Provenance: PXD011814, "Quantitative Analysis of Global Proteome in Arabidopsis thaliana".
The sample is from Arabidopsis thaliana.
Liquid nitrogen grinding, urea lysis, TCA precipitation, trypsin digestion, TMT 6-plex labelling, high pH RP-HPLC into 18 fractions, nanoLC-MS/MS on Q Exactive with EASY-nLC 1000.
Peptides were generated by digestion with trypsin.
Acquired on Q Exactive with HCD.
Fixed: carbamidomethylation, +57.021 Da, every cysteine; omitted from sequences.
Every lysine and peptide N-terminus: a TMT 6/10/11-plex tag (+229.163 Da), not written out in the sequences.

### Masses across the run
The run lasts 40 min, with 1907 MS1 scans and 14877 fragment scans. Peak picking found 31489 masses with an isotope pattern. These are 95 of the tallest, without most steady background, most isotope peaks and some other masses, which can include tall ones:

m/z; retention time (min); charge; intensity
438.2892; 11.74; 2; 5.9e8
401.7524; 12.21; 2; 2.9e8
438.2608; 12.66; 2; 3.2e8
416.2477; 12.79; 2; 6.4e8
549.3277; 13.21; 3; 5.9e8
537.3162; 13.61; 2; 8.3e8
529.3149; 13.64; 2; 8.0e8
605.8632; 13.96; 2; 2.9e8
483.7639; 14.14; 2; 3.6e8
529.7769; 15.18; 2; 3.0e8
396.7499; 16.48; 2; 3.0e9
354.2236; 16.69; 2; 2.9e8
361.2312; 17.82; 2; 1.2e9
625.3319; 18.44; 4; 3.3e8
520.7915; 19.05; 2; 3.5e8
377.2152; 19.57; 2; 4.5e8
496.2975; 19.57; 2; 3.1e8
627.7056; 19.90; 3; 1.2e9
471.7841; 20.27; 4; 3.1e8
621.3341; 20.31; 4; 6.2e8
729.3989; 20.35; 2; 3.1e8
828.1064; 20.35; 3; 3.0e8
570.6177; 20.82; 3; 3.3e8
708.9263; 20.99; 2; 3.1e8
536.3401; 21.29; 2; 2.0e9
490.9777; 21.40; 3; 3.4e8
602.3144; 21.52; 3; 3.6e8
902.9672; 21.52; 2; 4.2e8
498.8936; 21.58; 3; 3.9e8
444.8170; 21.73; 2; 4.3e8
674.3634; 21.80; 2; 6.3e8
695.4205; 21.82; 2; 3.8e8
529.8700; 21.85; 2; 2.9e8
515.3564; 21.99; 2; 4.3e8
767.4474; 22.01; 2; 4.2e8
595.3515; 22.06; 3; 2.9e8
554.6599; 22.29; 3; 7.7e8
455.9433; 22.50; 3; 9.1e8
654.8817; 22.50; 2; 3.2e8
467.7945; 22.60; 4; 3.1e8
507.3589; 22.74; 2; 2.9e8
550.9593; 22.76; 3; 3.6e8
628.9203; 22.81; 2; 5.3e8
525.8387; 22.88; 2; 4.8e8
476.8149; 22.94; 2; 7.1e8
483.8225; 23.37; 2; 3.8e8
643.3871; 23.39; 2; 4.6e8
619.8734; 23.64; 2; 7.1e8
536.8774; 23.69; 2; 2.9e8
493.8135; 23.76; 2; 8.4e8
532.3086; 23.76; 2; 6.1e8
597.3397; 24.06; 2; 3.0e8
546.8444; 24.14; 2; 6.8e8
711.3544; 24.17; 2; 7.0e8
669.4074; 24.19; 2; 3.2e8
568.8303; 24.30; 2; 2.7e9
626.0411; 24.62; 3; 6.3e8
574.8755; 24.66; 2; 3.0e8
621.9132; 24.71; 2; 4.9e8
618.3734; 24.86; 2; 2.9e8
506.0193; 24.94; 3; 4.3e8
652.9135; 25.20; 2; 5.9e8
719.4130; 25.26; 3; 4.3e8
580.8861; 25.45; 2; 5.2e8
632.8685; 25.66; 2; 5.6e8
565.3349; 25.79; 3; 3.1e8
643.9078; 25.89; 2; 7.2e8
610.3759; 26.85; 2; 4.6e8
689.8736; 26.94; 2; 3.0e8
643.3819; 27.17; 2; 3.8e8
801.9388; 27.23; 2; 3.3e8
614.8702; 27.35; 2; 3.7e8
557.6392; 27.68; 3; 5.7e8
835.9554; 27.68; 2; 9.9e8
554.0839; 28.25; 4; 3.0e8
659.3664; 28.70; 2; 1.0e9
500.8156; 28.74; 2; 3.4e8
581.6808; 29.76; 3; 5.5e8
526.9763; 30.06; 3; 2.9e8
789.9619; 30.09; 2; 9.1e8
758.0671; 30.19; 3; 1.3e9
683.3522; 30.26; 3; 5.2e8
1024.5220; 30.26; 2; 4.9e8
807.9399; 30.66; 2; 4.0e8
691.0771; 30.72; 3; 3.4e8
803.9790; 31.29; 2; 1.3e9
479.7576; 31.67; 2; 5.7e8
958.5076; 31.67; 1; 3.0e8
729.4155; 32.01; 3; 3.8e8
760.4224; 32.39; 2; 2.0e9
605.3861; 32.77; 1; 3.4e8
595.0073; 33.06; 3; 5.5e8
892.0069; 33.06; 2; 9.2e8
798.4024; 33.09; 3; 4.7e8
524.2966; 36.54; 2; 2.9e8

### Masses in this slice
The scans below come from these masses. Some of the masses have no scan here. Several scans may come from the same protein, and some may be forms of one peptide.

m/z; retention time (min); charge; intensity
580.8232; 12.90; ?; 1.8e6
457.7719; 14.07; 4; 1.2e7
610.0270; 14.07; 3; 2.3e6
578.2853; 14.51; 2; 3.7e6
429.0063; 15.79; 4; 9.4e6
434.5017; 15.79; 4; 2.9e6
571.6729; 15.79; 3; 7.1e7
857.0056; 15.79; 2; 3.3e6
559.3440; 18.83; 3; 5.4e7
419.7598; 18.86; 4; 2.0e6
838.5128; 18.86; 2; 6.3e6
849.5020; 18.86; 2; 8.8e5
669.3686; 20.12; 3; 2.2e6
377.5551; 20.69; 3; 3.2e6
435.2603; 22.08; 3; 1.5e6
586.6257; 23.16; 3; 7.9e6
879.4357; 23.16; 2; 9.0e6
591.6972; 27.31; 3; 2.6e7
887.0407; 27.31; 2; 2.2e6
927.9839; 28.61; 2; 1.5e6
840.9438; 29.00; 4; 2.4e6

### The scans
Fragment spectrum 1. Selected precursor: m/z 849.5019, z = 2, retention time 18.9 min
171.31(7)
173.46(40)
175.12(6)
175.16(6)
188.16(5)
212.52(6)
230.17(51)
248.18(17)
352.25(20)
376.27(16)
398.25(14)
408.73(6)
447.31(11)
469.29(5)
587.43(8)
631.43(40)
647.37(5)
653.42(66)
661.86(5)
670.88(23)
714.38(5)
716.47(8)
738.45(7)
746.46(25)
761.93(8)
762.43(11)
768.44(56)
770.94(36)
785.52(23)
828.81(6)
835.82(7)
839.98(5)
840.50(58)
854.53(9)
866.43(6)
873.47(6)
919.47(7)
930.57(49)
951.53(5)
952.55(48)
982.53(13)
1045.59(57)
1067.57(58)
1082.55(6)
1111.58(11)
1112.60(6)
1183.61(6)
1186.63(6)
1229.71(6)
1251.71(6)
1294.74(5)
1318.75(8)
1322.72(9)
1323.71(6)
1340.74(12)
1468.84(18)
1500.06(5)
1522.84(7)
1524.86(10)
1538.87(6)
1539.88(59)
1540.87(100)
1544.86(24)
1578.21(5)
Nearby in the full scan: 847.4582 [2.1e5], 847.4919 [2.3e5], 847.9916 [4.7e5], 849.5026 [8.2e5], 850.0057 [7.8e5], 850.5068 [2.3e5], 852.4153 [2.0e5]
Peak annotations: {"y1": 376.27, "y2": 447.31, "y4": 631.43, "y5": 768.44, "y7": 982.53, "y8": 1111.58, "b1": 587.43, "b2": 716.47, "b4": 930.57, "b5": 1067.57, "b7": 1251.71, "b8": 1322.72, "b8^2": 661.86, "y6-NH3": 866.43, "a8": 1294.74, "precursor-H2O^2": 840.50, "whole tag": 230.17}
Sequence: KEVDDAIAK, carrying a sodium ion in place of a proton (+21.982 Da) at an undetermined site
P(correct): 90%

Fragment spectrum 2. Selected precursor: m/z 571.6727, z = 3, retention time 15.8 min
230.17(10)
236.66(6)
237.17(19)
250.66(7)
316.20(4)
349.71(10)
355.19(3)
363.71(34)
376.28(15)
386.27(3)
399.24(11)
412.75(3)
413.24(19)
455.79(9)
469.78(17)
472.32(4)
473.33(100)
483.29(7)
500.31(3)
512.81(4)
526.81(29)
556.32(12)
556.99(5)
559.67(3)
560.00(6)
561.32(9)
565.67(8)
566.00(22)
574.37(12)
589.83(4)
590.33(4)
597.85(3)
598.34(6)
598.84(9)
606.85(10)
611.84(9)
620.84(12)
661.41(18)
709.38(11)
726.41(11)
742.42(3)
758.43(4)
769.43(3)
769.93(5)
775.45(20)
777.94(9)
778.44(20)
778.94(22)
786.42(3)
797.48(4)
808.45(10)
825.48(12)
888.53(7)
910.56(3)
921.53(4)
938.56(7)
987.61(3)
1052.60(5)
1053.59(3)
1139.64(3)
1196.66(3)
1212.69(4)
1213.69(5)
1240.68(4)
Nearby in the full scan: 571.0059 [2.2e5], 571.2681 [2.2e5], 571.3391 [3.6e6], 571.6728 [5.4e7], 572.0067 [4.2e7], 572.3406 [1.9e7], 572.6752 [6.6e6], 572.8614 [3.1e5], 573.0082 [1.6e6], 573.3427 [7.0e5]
Peak annotations: {"y1": 376.28, "y2": 473.33, "y2^2": 237.17, "y3": 574.37, "y4": 661.41, "y5": 775.45, "y6": 888.53, "y7": 987.61, "y9": 1213.69, "b1": 386.27, "b2": 500.31, "b2^2": 250.66, "b4": 726.41, "b4^2": 363.71, "b5": 825.48, "b5^2": 413.24, "b6": 938.56, "b6^2": 469.78, "b7": 1052.60, "b7^2": 526.81, "b8": 1139.64, "b9": 1240.68, "b9^2": 620.84, "y5-NH3": 758.43, "y9-NH3": 1196.66, "y9-NH3^2": 598.84, "b2-NH3": 483.29, "b4-NH3": 709.38, "b4-NH3^2": 355.19, "b5-NH3": 808.45, "b6-NH3": 921.53, "b8-H2O^2": 561.32, "b9-H2O^2": 611.84, "a5": 797.48, "a6": 910.56, "a9": 1212.69, "precursor-H2O^3": 565.67, "precursor-NH3^3": 566.00, "whole tag": 230.17}
Sequence: RNPEVLNSTPK
P(correct): 99%

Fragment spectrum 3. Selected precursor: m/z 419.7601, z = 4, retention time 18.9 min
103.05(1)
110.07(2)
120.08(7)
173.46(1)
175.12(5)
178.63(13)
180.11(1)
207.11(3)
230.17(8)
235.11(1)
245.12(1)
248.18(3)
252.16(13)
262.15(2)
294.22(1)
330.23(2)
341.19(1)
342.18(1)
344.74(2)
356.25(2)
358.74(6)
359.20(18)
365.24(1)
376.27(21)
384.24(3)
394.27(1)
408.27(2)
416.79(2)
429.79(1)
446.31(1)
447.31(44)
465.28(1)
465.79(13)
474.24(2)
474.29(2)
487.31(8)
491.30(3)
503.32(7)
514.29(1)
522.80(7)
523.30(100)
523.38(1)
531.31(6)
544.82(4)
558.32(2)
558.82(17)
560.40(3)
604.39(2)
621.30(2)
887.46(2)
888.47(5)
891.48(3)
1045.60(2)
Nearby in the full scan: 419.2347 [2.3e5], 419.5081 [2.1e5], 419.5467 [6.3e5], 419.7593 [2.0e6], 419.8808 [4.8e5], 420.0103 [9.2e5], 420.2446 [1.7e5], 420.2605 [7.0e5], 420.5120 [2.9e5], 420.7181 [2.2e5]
Against scan 1, the neutral mass is about 21.98 Da lighter. Shared peaks include that scan's y1 and y2. Shifted by that mass: that scan's b5 to 1045.60.
Peak annotations: {"y1": 376.27, "y2": 447.31, "y3": 560.40, "b1^2": 294.22, "b2^2": 358.74, "b3^2": 408.27, "b4^2": 465.79, "b5": 1045.60, "b5^2": 523.30, "b6^2": 558.82, "b5-H2O^2": 514.29, "whole tag": 230.17}
Sequence: KEVDDAIAK
P(correct): 99%

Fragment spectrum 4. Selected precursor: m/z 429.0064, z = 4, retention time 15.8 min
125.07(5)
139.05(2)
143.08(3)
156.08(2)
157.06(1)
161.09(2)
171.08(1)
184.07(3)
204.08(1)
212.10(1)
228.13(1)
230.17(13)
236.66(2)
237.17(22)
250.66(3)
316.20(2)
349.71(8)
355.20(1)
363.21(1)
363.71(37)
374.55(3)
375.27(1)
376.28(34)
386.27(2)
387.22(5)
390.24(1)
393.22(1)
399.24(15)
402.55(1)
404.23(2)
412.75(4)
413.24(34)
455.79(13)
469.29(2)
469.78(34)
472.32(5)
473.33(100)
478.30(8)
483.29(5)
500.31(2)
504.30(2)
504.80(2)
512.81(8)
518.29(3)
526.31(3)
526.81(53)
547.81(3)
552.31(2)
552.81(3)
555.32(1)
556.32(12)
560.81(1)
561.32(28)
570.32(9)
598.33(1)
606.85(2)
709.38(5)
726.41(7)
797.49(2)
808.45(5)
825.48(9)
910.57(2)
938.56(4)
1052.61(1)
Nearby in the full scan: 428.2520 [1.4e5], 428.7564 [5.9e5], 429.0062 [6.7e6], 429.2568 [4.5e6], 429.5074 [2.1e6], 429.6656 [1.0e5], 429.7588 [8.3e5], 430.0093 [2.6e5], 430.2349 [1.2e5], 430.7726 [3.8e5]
The same neutral mass as scan 2, at another charge and at about the same time. The peaks in common include scan 2's b5^2, b6, b6^2, b7, b7^2, y1, y2 and y2^2.
Peak annotations: {"y1": 376.28, "y2": 473.33, "y2^2": 237.17, "b2": 500.31, "b2^2": 250.66, "b4": 726.41, "b4^2": 363.71, "b5": 825.48, "b5^2": 413.24, "b6": 938.56, "b6^2": 469.78, "b7": 1052.61, "b7^2": 526.81, "b8^2": 570.32, "b2-NH3": 483.29, "b4-NH3": 709.38, "b4-NH3^2": 355.20, "b5-NH3": 808.45, "b5-H2O^2": 404.23, "b7-NH3^2": 518.29, "b8-H2O^2": 561.32, "a2": 472.32, "a5": 797.49, "a6": 910.57, "NP internal": 212.10, "LN internal": 228.13, "whole tag": 230.17}
Sequence: RNPEVLNSTPK
P(correct): 99%

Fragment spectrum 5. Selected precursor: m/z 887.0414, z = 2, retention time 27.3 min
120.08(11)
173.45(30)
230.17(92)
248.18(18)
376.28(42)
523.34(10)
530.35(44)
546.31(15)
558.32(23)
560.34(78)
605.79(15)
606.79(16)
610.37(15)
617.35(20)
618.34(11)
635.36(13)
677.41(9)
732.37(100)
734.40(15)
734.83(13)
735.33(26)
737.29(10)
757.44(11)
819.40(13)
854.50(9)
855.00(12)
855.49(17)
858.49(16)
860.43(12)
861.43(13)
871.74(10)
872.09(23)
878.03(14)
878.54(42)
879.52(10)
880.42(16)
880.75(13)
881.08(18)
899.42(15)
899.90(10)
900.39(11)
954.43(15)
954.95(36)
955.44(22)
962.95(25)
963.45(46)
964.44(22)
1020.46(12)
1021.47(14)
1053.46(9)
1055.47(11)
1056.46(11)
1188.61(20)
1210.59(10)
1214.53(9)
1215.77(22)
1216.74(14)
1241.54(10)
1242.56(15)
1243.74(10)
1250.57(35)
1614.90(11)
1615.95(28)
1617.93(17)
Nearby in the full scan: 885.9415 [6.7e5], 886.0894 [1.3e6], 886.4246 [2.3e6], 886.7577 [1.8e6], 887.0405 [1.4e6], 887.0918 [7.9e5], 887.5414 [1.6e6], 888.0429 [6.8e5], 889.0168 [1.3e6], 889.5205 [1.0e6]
Peak annotations: {"y1": 376.28, "y3": 530.35, "y4": 677.41, "y10": 1215.77, "b3": 558.32, "b10": 1243.74, "precursor-H2O^2": 878.03, "precursor-NH3^2": 878.54, "immonium F": 120.08, "whole tag": 230.17}
Sequence: RGDIVGVIGFPGK
P(correct): 90%

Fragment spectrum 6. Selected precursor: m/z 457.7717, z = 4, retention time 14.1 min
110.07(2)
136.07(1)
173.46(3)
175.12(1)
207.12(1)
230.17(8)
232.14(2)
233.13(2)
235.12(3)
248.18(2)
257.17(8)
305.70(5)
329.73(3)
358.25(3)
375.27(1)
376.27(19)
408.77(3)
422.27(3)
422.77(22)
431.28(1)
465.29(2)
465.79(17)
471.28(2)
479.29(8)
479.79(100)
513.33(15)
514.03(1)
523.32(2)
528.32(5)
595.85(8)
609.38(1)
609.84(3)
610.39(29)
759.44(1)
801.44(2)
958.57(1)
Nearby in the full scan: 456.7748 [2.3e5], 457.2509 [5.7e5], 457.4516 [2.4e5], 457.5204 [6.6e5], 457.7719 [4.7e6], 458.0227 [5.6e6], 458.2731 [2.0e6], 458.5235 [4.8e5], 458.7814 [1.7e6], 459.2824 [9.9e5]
Peak annotations: {"y1": 376.27, "y2": 513.33, "y2^2": 257.17, "y3": 610.39, "y3^2": 305.70, "b2^2": 329.73, "b3^2": 358.25, "b4^2": 422.77, "b5": 958.57, "b5^2": 479.79, "b6^2": 528.32, "b7^2": 609.84, "b5-NH3^2": 471.28, "PH-CO internal": 207.12, "PH internal": 235.12, "immonium H": 110.07, "immonium Y": 136.07, "whole tag": 230.17}
Sequence: AKGENPYPHK
P(correct): 99%

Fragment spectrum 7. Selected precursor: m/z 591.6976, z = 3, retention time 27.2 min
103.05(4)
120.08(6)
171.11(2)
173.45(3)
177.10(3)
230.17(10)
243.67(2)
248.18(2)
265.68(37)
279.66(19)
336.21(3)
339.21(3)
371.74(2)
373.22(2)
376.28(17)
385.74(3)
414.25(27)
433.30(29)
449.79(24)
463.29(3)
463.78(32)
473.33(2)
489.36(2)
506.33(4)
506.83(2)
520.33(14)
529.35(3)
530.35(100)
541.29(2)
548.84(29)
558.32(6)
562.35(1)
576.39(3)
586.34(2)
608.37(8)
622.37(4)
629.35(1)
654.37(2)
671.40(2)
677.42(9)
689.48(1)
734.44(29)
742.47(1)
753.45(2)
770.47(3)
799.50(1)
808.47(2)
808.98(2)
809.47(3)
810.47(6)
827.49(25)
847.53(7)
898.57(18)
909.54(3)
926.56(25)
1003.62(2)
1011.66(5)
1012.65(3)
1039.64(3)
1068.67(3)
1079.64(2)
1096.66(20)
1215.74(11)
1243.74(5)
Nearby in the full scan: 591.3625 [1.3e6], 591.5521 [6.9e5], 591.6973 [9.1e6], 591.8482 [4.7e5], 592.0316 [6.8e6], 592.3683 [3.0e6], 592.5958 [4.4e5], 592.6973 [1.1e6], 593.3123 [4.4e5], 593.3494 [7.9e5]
Same neutral mass as scan 5, in a different charge state and at about the same time. Recurring here: that scan's b3, b10, y1, y3 and y4.
Peak annotations: {"y1": 376.28, "y2": 433.30, "y3": 530.35, "y3^2": 265.68, "y4": 677.42, "y4^2": 339.21, "y5": 734.44, "y6": 847.53, "y8": 1003.62, "b3": 558.32, "b3^2": 279.66, "b4": 671.40, "b4^2": 336.21, "b5": 770.47, "b5^2": 385.74, "b6": 827.49, "b6^2": 414.25, "b7": 926.56, "b7^2": 463.78, "b8": 1039.64, "b8^2": 520.33, "b9": 1096.66, "b9^2": 548.84, "b10": 1243.74, "b10^2": 622.37, "b3-NH3": 541.29, "b4-NH3": 654.37, "b5-NH3": 753.45, "b6-NH3": 810.47, "b7-NH3": 909.54, "b9-NH3": 1079.64, "a6": 799.50, "a7": 898.57, "a8": 1011.66, "a9": 1068.67, "a10": 1215.74, "IG internal": 171.11, "immonium F": 120.08, "whole tag": 230.17}
Sequence: RGDIVGVIGFPGK
P(correct): 99%

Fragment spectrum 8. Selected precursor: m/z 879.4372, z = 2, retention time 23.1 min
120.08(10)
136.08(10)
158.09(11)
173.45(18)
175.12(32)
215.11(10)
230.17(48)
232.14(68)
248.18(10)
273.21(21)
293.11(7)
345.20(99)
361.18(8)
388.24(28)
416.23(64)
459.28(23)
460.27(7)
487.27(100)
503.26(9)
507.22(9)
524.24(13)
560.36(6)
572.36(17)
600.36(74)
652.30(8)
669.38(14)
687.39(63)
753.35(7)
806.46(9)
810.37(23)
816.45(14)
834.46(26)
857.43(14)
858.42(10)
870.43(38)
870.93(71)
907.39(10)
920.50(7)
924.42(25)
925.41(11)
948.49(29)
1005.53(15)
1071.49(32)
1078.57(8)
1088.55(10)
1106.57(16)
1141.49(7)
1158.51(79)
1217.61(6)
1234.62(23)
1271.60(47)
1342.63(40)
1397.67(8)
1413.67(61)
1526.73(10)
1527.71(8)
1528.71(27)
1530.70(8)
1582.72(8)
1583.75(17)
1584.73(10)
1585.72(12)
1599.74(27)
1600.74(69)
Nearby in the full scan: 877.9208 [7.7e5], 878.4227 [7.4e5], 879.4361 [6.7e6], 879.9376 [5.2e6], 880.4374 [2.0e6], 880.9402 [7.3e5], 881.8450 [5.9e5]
Peak annotations: {"y1": 175.12, "y2": 232.14, "y3": 361.18, "y4": 524.24, "y5": 652.30, "y6": 753.35, "y7": 810.37, "y8": 924.42, "y9": 1071.49, "y10": 1158.51, "y11": 1271.60, "y12": 1342.63, "y13": 1413.67, "b1": 345.20, "b2": 416.23, "b3": 487.27, "b4": 600.36, "b5": 687.39, "b6": 834.46, "b7": 948.49, "b8": 1005.53, "b9": 1106.57, "b10": 1234.62, "b12": 1526.73, "b13": 1583.75, "y1-NH3": 158.09, "y2-NH3": 215.11, "y4-NH3": 507.22, "y8-NH3": 907.39, "y10-NH3": 1141.49, "b5-H2O": 669.38, "b6-H2O": 816.45, "b9-H2O": 1088.55, "b10-NH3": 1217.61, "a2": 388.24, "a3": 459.28, "a4": 572.36, "a6": 806.46, "a7": 920.50, "a9": 1078.57, "precursor-H2O^2": 870.43, "precursor-NH3^2": 870.93, "YE internal": 293.11, "immonium F": 120.08, "immonium Y": 136.08, "whole tag": 230.17}
Sequence: DAALSFNGTQYEGR
P(correct): 99%

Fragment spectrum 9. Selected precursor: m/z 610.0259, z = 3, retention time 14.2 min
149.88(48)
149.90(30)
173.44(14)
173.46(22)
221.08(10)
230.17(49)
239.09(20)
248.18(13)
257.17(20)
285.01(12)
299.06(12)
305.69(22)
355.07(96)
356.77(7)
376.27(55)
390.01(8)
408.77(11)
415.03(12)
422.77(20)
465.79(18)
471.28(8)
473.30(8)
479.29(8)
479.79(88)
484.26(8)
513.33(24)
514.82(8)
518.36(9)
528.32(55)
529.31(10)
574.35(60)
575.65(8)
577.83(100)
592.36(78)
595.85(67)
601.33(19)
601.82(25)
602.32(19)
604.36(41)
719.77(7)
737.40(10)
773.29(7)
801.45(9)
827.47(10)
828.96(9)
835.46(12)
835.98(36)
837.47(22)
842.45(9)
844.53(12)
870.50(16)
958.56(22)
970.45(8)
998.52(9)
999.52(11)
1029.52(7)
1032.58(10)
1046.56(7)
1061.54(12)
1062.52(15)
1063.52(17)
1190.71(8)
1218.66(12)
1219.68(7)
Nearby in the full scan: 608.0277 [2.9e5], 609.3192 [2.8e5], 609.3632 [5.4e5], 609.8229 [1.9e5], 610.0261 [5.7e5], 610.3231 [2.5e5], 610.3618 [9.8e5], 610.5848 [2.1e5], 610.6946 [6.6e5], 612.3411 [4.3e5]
The same neutral mass as scan 6, at another charge and at about the same time. The peaks in common include scan 6's b4^2, b5, b5^2, b6^2, y1, y2, y2^2 and y3^2.
Peak annotations: {"y1": 376.27, "y2": 513.33, "y2^2": 257.17, "y3^2": 305.69, "y5": 870.50, "b4": 844.53, "b4^2": 422.77, "b5": 958.56, "b5^2": 479.79, "b6^2": 528.32, "y6-NH3^2": 484.26, "b5-NH3^2": 471.28, "b7-NH3^2": 601.33, "whole tag": 230.17}
Sequence: AKGENPYPHK
P(correct): 95%

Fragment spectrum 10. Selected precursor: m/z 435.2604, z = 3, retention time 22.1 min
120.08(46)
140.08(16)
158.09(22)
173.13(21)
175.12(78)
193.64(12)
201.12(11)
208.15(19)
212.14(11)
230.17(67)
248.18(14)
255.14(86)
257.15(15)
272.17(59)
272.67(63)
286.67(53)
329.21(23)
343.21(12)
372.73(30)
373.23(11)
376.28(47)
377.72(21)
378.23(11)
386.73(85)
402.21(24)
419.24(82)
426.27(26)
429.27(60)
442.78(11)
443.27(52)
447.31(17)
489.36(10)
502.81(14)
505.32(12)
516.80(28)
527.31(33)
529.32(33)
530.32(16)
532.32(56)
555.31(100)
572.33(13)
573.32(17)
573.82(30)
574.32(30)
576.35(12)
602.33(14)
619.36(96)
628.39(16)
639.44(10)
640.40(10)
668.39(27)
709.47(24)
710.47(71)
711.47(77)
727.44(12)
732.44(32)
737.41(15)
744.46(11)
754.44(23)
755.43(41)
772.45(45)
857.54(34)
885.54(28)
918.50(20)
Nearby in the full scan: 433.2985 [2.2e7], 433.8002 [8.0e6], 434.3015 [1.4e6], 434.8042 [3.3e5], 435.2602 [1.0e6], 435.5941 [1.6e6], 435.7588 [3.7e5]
Peak annotations: {"y1": 175.12, "y2": 272.17, "y3": 419.24, "y4": 532.32, "y5": 619.36, "y6": 732.44, "y8": 918.50, "b1^2": 193.64, "b3^2": 286.67, "b4^2": 343.21, "b5": 772.45, "b5^2": 386.73, "b6": 885.54, "b6^2": 443.27, "b7^2": 516.80, "y1-NH3": 158.09, "y2-NH3": 255.14, "y3-NH3": 402.21, "y5-NH3": 602.33, "b2-NH3": 426.27, "b3-NH3": 555.31, "b4-NH3": 668.39, "b5-H2O": 754.44, "b5-NH3": 755.43, "b5-H2O^2": 377.72, "a5": 744.46, "a6": 857.54, "LS-CO internal": 173.13, "LS internal": 201.12, "immonium F": 120.08, "whole tag": 230.17}
Sequence: RGELSIFPR
P(correct): 99%

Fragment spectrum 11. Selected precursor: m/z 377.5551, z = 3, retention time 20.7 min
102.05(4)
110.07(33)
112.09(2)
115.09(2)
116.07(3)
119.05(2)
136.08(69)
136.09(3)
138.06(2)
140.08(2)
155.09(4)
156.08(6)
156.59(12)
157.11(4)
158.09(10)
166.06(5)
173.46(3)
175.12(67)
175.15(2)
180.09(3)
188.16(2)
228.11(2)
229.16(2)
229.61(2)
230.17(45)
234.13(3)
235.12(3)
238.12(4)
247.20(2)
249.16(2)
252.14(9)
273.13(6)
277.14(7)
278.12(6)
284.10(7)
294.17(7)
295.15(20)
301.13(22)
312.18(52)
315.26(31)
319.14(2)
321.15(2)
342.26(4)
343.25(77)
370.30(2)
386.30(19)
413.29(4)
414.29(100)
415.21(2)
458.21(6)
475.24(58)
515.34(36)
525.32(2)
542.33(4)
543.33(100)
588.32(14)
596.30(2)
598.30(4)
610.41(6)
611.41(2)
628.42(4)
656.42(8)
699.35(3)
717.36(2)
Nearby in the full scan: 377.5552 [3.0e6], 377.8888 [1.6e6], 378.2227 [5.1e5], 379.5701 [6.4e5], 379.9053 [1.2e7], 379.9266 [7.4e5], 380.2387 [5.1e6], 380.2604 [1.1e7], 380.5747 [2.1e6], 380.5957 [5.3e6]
Peak annotations: {"y1": 175.12, "y2": 312.18, "y2^2": 156.59, "y3": 475.24, "y3^2": 238.12, "y4": 588.32, "b1": 343.25, "b2": 414.29, "b3": 543.33, "b4": 656.42, "y1-H2O": 157.11, "y1-NH3": 158.09, "y2-H2O": 294.17, "y2-NH3": 295.15, "y3-NH3": 458.21, "y3-NH3^2": 229.61, "y5-H2O": 699.35, "b3-H2O": 525.32, "a1": 315.26, "a2": 386.30, "a3": 515.34, "a4": 628.42, "YH-CO internal": 273.13, "YH internal": 301.13, "immonium E": 102.05, "immonium H": 110.07, "immonium R-NH3": 112.09, "immonium Y": 136.08, "whole tag": 230.17}
Sequence: LAELYHR
P(correct): 99%

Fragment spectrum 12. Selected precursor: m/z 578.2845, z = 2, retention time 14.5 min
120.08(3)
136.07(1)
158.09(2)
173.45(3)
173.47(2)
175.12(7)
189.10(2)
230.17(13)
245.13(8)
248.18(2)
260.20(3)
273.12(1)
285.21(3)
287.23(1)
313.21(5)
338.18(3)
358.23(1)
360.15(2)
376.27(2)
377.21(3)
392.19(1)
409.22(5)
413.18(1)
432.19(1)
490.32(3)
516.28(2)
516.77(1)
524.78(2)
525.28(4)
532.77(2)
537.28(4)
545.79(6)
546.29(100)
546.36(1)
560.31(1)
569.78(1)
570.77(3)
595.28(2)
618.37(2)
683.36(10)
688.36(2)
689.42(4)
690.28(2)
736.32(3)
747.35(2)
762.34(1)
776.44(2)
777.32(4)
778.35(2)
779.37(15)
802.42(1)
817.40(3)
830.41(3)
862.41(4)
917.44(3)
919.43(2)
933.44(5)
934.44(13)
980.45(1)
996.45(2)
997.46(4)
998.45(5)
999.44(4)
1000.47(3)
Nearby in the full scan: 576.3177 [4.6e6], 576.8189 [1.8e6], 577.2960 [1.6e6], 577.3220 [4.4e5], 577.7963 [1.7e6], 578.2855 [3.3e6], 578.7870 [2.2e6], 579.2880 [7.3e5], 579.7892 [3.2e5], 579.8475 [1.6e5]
Peak annotations: {"y1": 175.12, "y3": 409.22, "y5": 595.28, "y7": 779.37, "b1": 377.21, "b5": 747.35, "y1-NH3": 158.09, "y2-NH3": 245.13, "y3-NH3": 392.19, "y7-NH3": 762.34, "b5-CH4SO": 683.36, "precursor-CH4SO^2": 546.29, "precursor-NH3^2": 569.78, "immonium F": 120.08, "whole tag": 230.17}
Sequence: M[Oxidation]PSGEFSR
P(correct): 95%

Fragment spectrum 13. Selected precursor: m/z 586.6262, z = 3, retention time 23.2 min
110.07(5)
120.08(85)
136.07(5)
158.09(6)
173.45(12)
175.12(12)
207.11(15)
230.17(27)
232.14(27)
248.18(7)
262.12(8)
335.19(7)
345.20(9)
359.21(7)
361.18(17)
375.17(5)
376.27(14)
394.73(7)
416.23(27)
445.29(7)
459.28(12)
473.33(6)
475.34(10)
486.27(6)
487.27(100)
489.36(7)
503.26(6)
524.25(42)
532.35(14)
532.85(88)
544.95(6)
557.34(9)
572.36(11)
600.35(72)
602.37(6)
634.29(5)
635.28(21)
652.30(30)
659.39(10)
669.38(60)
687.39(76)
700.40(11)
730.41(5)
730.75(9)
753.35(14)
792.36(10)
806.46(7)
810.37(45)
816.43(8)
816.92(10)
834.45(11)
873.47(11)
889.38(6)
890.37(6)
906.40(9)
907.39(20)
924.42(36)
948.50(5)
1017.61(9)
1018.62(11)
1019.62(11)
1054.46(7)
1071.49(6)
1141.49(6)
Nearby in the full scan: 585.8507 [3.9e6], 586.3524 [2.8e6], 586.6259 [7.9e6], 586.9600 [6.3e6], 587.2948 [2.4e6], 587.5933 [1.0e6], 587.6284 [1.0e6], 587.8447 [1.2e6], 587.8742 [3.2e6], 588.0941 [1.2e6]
Same neutral mass as scan 8, in a different charge state and at about the same time. Recurring here: scan 8's y2, y3, y4, y5, y6, y7, y8 and y9.
Peak annotations: {"y1": 175.12, "y2": 232.14, "y3": 361.18, "y4": 524.25, "y5": 652.30, "y6": 753.35, "y7": 810.37, "y8": 924.42, "y9": 1071.49, "b1": 345.20, "b2": 416.23, "b3": 487.27, "b4": 600.35, "b5": 687.39, "b6": 834.45, "b7": 948.50, "y1-NH3": 158.09, "y5-H2O": 634.29, "y5-NH3": 635.28, "y7-H2O": 792.36, "y8-H2O": 906.40, "y8-NH3": 907.39, "y9-NH3": 1054.46, "y10-NH3": 1141.49, "b5-H2O": 669.38, "a3": 459.28, "a4": 572.36, "a5": 659.39, "a6": 806.46, "FN internal": 262.12, "immonium F": 120.08, "immonium Y": 136.07, "whole tag": 230.17}
Sequence: DAALSFNGTQYEGR
P(correct): 99%

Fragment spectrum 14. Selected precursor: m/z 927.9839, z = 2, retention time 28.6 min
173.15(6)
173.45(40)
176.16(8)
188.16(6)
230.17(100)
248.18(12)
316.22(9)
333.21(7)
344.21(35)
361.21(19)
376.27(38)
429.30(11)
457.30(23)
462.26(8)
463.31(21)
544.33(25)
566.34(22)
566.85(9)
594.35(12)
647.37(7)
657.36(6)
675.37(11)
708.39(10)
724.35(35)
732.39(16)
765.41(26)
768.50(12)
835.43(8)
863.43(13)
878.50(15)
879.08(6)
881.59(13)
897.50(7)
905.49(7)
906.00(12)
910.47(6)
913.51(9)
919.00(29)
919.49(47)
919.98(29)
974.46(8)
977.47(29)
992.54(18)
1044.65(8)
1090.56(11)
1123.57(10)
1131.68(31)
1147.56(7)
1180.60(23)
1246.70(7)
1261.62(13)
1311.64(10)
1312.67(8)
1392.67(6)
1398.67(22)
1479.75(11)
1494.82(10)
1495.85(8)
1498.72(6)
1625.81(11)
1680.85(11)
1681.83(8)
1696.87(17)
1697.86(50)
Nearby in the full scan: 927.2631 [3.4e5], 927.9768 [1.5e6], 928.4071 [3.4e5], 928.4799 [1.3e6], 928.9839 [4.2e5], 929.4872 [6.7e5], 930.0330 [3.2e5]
Peak annotations: {"y1": 376.27, "y2": 463.31, "y3": 594.35, "y4": 708.39, "y5": 765.41, "y6": 878.50, "y7": 992.54, "y8": 1123.57, "y9": 1180.60, "y10": 1311.64, "y11": 1398.67, "b1": 344.21, "b2": 457.30, "b3": 544.33, "b4": 675.37, "b5": 732.39, "b6": 863.43, "b7": 977.47, "b8": 1090.56, "b9": 1147.56, "b10": 1261.62, "b11": 1392.67, "b4-H2O": 657.36, "a1": 316.22, "a2": 429.30, "a4": 647.37, "a6": 835.43, "whole tag": 230.17}
Sequence: NLSMGMNLGNMSK
P(correct): 99%

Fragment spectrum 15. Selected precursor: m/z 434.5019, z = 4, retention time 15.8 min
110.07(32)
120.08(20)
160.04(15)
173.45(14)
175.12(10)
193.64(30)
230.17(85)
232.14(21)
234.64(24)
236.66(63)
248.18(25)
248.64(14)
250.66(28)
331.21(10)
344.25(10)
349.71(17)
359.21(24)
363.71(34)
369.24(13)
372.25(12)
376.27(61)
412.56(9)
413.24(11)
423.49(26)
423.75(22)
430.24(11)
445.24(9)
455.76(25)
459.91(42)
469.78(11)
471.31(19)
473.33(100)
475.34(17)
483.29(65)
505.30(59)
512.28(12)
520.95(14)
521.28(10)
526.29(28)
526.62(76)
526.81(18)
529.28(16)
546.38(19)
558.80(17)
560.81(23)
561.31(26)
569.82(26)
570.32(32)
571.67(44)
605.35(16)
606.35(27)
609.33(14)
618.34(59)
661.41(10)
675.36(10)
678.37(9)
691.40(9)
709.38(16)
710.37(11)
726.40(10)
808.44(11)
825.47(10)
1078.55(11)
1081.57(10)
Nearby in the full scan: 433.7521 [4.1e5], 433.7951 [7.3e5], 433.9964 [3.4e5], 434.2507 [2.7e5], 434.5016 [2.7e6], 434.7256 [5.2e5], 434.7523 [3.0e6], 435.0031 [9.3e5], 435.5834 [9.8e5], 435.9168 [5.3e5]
Peak annotations: no ion series assigned
Sequence: no reliable match

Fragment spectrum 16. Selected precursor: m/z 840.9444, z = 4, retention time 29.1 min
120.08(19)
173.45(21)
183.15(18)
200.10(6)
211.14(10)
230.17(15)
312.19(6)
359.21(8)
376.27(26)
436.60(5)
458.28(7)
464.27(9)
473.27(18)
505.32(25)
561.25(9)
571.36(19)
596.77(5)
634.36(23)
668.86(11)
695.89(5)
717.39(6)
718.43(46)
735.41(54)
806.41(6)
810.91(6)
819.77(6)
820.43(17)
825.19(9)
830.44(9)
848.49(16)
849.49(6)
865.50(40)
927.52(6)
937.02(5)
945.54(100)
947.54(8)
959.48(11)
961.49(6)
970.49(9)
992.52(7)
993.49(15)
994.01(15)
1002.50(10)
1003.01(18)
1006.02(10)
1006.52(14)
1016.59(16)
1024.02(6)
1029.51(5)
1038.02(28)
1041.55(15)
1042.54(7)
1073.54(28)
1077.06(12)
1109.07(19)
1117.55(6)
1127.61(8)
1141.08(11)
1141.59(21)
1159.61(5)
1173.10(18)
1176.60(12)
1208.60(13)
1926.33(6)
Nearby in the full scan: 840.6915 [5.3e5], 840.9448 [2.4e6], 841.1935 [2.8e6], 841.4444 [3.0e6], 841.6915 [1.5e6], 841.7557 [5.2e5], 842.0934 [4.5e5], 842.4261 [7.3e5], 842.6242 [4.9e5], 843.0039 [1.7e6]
Peak annotations: {"y1": 376.27, "y2": 505.32, "y3": 634.36, "y4": 735.41, "y5": 848.49, "y6": 945.54, "y6^2": 473.27, "y7": 1016.59, "b1": 359.21, "b2": 458.28, "b3": 571.36, "b4": 718.43, "b5": 865.50, "b9^2": 668.86, "b10^2": 717.39, "b15^2": 1002.50, "b16^2": 1038.02, "b17^2": 1073.54, "b18^2": 1109.07, "b19^2": 1173.10, "b20^2": 1208.60, "y6-H2O": 927.52, "y6-H2O^2": 464.27, "y8-NH3": 1127.61, "b15-H2O^2": 993.49, "b15-NH3^2": 994.01, "b16-NH3^2": 1029.51, "PL-CO internal": 183.15, "AQ internal": 200.10, "PL internal": 211.14, "PLT internal": 312.19, "immonium F": 120.08, "whole tag": 230.17, "b15^2+i": 1003.01}
Sequence: EVLFFPAM[Oxidation]RPPQEESAAAQAPLTEEK
P(correct): 99%

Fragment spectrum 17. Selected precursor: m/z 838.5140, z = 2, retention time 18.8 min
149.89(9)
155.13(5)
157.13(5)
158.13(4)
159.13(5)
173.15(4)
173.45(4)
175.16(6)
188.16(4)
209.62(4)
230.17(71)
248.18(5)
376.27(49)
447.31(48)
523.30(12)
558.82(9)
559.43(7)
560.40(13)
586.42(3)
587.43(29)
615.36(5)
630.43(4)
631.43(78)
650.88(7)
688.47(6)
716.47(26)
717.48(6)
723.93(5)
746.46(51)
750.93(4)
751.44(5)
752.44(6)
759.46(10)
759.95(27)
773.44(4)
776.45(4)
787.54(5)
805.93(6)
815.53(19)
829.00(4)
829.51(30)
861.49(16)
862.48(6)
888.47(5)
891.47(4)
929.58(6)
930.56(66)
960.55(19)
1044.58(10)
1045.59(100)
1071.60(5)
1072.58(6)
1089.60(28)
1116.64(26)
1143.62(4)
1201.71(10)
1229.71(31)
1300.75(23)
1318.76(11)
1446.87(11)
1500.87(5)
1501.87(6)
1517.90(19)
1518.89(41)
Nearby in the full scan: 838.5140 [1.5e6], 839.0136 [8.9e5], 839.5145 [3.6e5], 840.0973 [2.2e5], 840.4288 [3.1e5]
Same neutral mass as scan 3, at another charge and at about the same time. Shared peaks include that scan's b5, b5^2, b6^2, y1, y2 and y3.
Peak annotations: {"y1": 376.27, "y2": 447.31, "y3": 560.40, "y4": 631.43, "y5": 746.46, "y6": 861.49, "y7": 960.55, "y8": 1089.60, "b1": 587.43, "b2": 716.47, "b3": 815.53, "b4": 930.56, "b5": 1045.59, "b5^2": 523.30, "b6": 1116.64, "b6^2": 558.82, "b7": 1229.71, "b7^2": 615.36, "b8": 1300.75, "b8^2": 650.88, "y8-H2O": 1071.60, "a1": 559.43, "a3": 787.54, "a7": 1201.71, "precursor-H2O^2": 829.51, "whole tag": 230.17}
Sequence: KEVDDAIAK
P(correct): 99%

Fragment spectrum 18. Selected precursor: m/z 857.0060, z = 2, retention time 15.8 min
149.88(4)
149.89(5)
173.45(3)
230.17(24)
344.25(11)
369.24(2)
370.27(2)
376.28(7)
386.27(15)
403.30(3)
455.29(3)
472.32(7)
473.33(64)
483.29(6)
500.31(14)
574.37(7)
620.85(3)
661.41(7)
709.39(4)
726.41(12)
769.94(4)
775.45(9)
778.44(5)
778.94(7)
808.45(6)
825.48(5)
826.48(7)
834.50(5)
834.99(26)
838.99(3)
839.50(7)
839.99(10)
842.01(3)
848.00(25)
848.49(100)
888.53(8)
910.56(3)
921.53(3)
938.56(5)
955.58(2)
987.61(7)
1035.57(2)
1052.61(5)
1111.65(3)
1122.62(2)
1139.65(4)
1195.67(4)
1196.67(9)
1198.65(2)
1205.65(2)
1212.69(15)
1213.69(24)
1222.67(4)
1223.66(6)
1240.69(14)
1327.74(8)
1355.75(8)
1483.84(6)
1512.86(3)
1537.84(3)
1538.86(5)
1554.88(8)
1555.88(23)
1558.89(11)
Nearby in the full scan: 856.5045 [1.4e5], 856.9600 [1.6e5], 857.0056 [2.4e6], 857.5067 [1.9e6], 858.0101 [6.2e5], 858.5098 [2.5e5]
Same neutral mass as scan 4, in a different charge state and at about the same time. The peaks in common include that scan's b2, b4, b5, b6, b7, y1 and y2.
Peak annotations: {"y1": 376.28, "y2": 473.33, "y3": 574.37, "y4": 661.41, "y5": 775.45, "y6": 888.53, "y7": 987.61, "y9": 1213.69, "y10": 1327.74, "b1": 386.27, "b2": 500.31, "b4": 726.41, "b5": 825.48, "b6": 938.56, "b7": 1052.61, "b8": 1139.65, "b9": 1240.69, "b9^2": 620.85, "y9-NH3": 1196.67, "b2-NH3": 483.29, "b4-NH3": 709.39, "b5-NH3": 808.45, "b6-NH3": 921.53, "b7-NH3": 1035.57, "b8-NH3": 1122.62, "b9-H2O": 1222.67, "b9-NH3": 1223.66, "a2": 472.32, "a6": 910.56, "a8": 1111.65, "a9": 1212.69, "precursor-H2O^2": 848.00, "precursor-NH3^2": 848.49, "whole tag": 230.17}
Sequence: RNPEVLNSTPK
P(correct): 99%

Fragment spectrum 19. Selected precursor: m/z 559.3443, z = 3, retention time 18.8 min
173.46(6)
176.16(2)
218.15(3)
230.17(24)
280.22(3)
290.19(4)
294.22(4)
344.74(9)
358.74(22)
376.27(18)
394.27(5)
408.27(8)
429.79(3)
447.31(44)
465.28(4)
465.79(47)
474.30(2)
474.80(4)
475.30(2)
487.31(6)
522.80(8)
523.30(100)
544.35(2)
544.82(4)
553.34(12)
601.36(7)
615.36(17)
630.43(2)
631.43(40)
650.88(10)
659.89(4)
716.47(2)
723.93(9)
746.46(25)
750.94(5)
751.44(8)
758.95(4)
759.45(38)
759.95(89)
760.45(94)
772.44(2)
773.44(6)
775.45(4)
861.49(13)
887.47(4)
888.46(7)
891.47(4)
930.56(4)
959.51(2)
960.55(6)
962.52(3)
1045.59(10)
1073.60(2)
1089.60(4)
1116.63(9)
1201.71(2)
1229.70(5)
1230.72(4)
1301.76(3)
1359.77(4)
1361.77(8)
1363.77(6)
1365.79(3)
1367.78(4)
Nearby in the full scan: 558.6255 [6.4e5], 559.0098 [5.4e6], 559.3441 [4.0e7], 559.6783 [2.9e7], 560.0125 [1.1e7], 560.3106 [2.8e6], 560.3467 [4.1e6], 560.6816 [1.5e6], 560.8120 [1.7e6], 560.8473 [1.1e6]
Same neutral mass as scan 3, at another charge and at about the same time. Shared peaks include that scan's b1^2, b2^2, b3^2, b4^2, b5, b5^2, y1 and y2.
Peak annotations: {"y1": 376.27, "y2": 447.31, "y4": 631.43, "y5": 746.46, "y6": 861.49, "y7": 960.55, "y8": 1089.60, "b1^2": 294.22, "b2": 716.47, "b2^2": 358.74, "b3^2": 408.27, "b4": 930.56, "b4^2": 465.79, "b5": 1045.59, "b5^2": 523.30, "b6": 1116.63, "b7": 1229.70, "b7^2": 615.36, "b8^2": 650.88, "precursor-H2O^3": 553.34, "whole tag": 230.17}
Sequence: KEVDDAIAK
P(correct): 99%

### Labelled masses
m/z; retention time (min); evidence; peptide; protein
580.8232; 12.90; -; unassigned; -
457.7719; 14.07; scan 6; AKGENPYPHK; At3g11710
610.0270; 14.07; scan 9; AKGENPYPHK; At3g11710
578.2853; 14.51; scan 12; M[Oxidation]PSGEFSR; PCNA2
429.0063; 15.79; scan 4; RNPEVLNSTPK; Pyruvate dehydrogenase E1 component subunit alpha (A0A7G2DRX4)
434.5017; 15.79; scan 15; unassigned; -
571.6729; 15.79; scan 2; RNPEVLNSTPK; Pyruvate dehydrogenase E1 component subunit alpha (A0A7G2DRX4)
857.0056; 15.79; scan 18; RNPEVLNSTPK; Pyruvate dehydrogenase E1 component subunit alpha (A0A7G2DRX4)
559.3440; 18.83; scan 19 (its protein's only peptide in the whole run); KEVDDAIAK; E1 ALPHA (rests on one peptide)
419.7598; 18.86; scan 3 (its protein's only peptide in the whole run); KEVDDAIAK; E1 ALPHA (rests on one peptide)
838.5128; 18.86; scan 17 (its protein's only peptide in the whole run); KEVDDAIAK; E1 ALPHA (rests on one peptide)
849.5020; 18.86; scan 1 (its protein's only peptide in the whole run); KEVDDAIAK and a sodium ion in place of a proton (+21.982 Da), position not fixed by the fragments; E1 ALPHA (rests on one peptide)
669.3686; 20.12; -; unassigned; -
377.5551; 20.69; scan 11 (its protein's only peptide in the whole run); LAELYHR; KLCR1 (rests on one peptide)
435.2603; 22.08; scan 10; RGELSIFPR; At3g11710
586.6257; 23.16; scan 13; DAALSFNGTQYEGR; Pyruvate dehydrogenase E1 component subunit alpha (A0A7G2DRX4)
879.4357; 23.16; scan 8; DAALSFNGTQYEGR; Pyruvate dehydrogenase E1 component subunit alpha (A0A7G2DRX4)
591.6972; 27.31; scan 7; RGDIVGVIGFPGK; At3g11710
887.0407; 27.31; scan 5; RGDIVGVIGFPGK; At3g11710
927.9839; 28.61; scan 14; NLSMGMNLGNMSK; PCNA2 (or a close relative)
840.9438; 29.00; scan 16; EVLFFPAM[Oxidation]RPPQEESAAAQAPLTEEK; At3g11710

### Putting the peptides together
- Scans 2, 4, 8, 13 and 18: 2 peptides of Pyruvate dehydrogenase E1 component subunit alpha (AT9943_LOCUS7, A0A7G2DRX4). These scans cover residues 735-745 and 809-822 of its 835 residues.
- Scans 5, 6, 7, 9, 10 and 16: 4 peptides of Lysine--tRNA ligase, cytoplasmic (At3g11710, Q9ZPI1). These scans cover residues 103-112, 193-205, 208-216 and 600-625 of its 626 residues.
- Scans 12 and 14: 2 peptides of Proliferating cell nuclear antigen 2 (PCNA2, Q9ZW35). These scans cover residues 65-77 and 139-146 of its 264 residues. 1 of the peptides could also come from a close relative.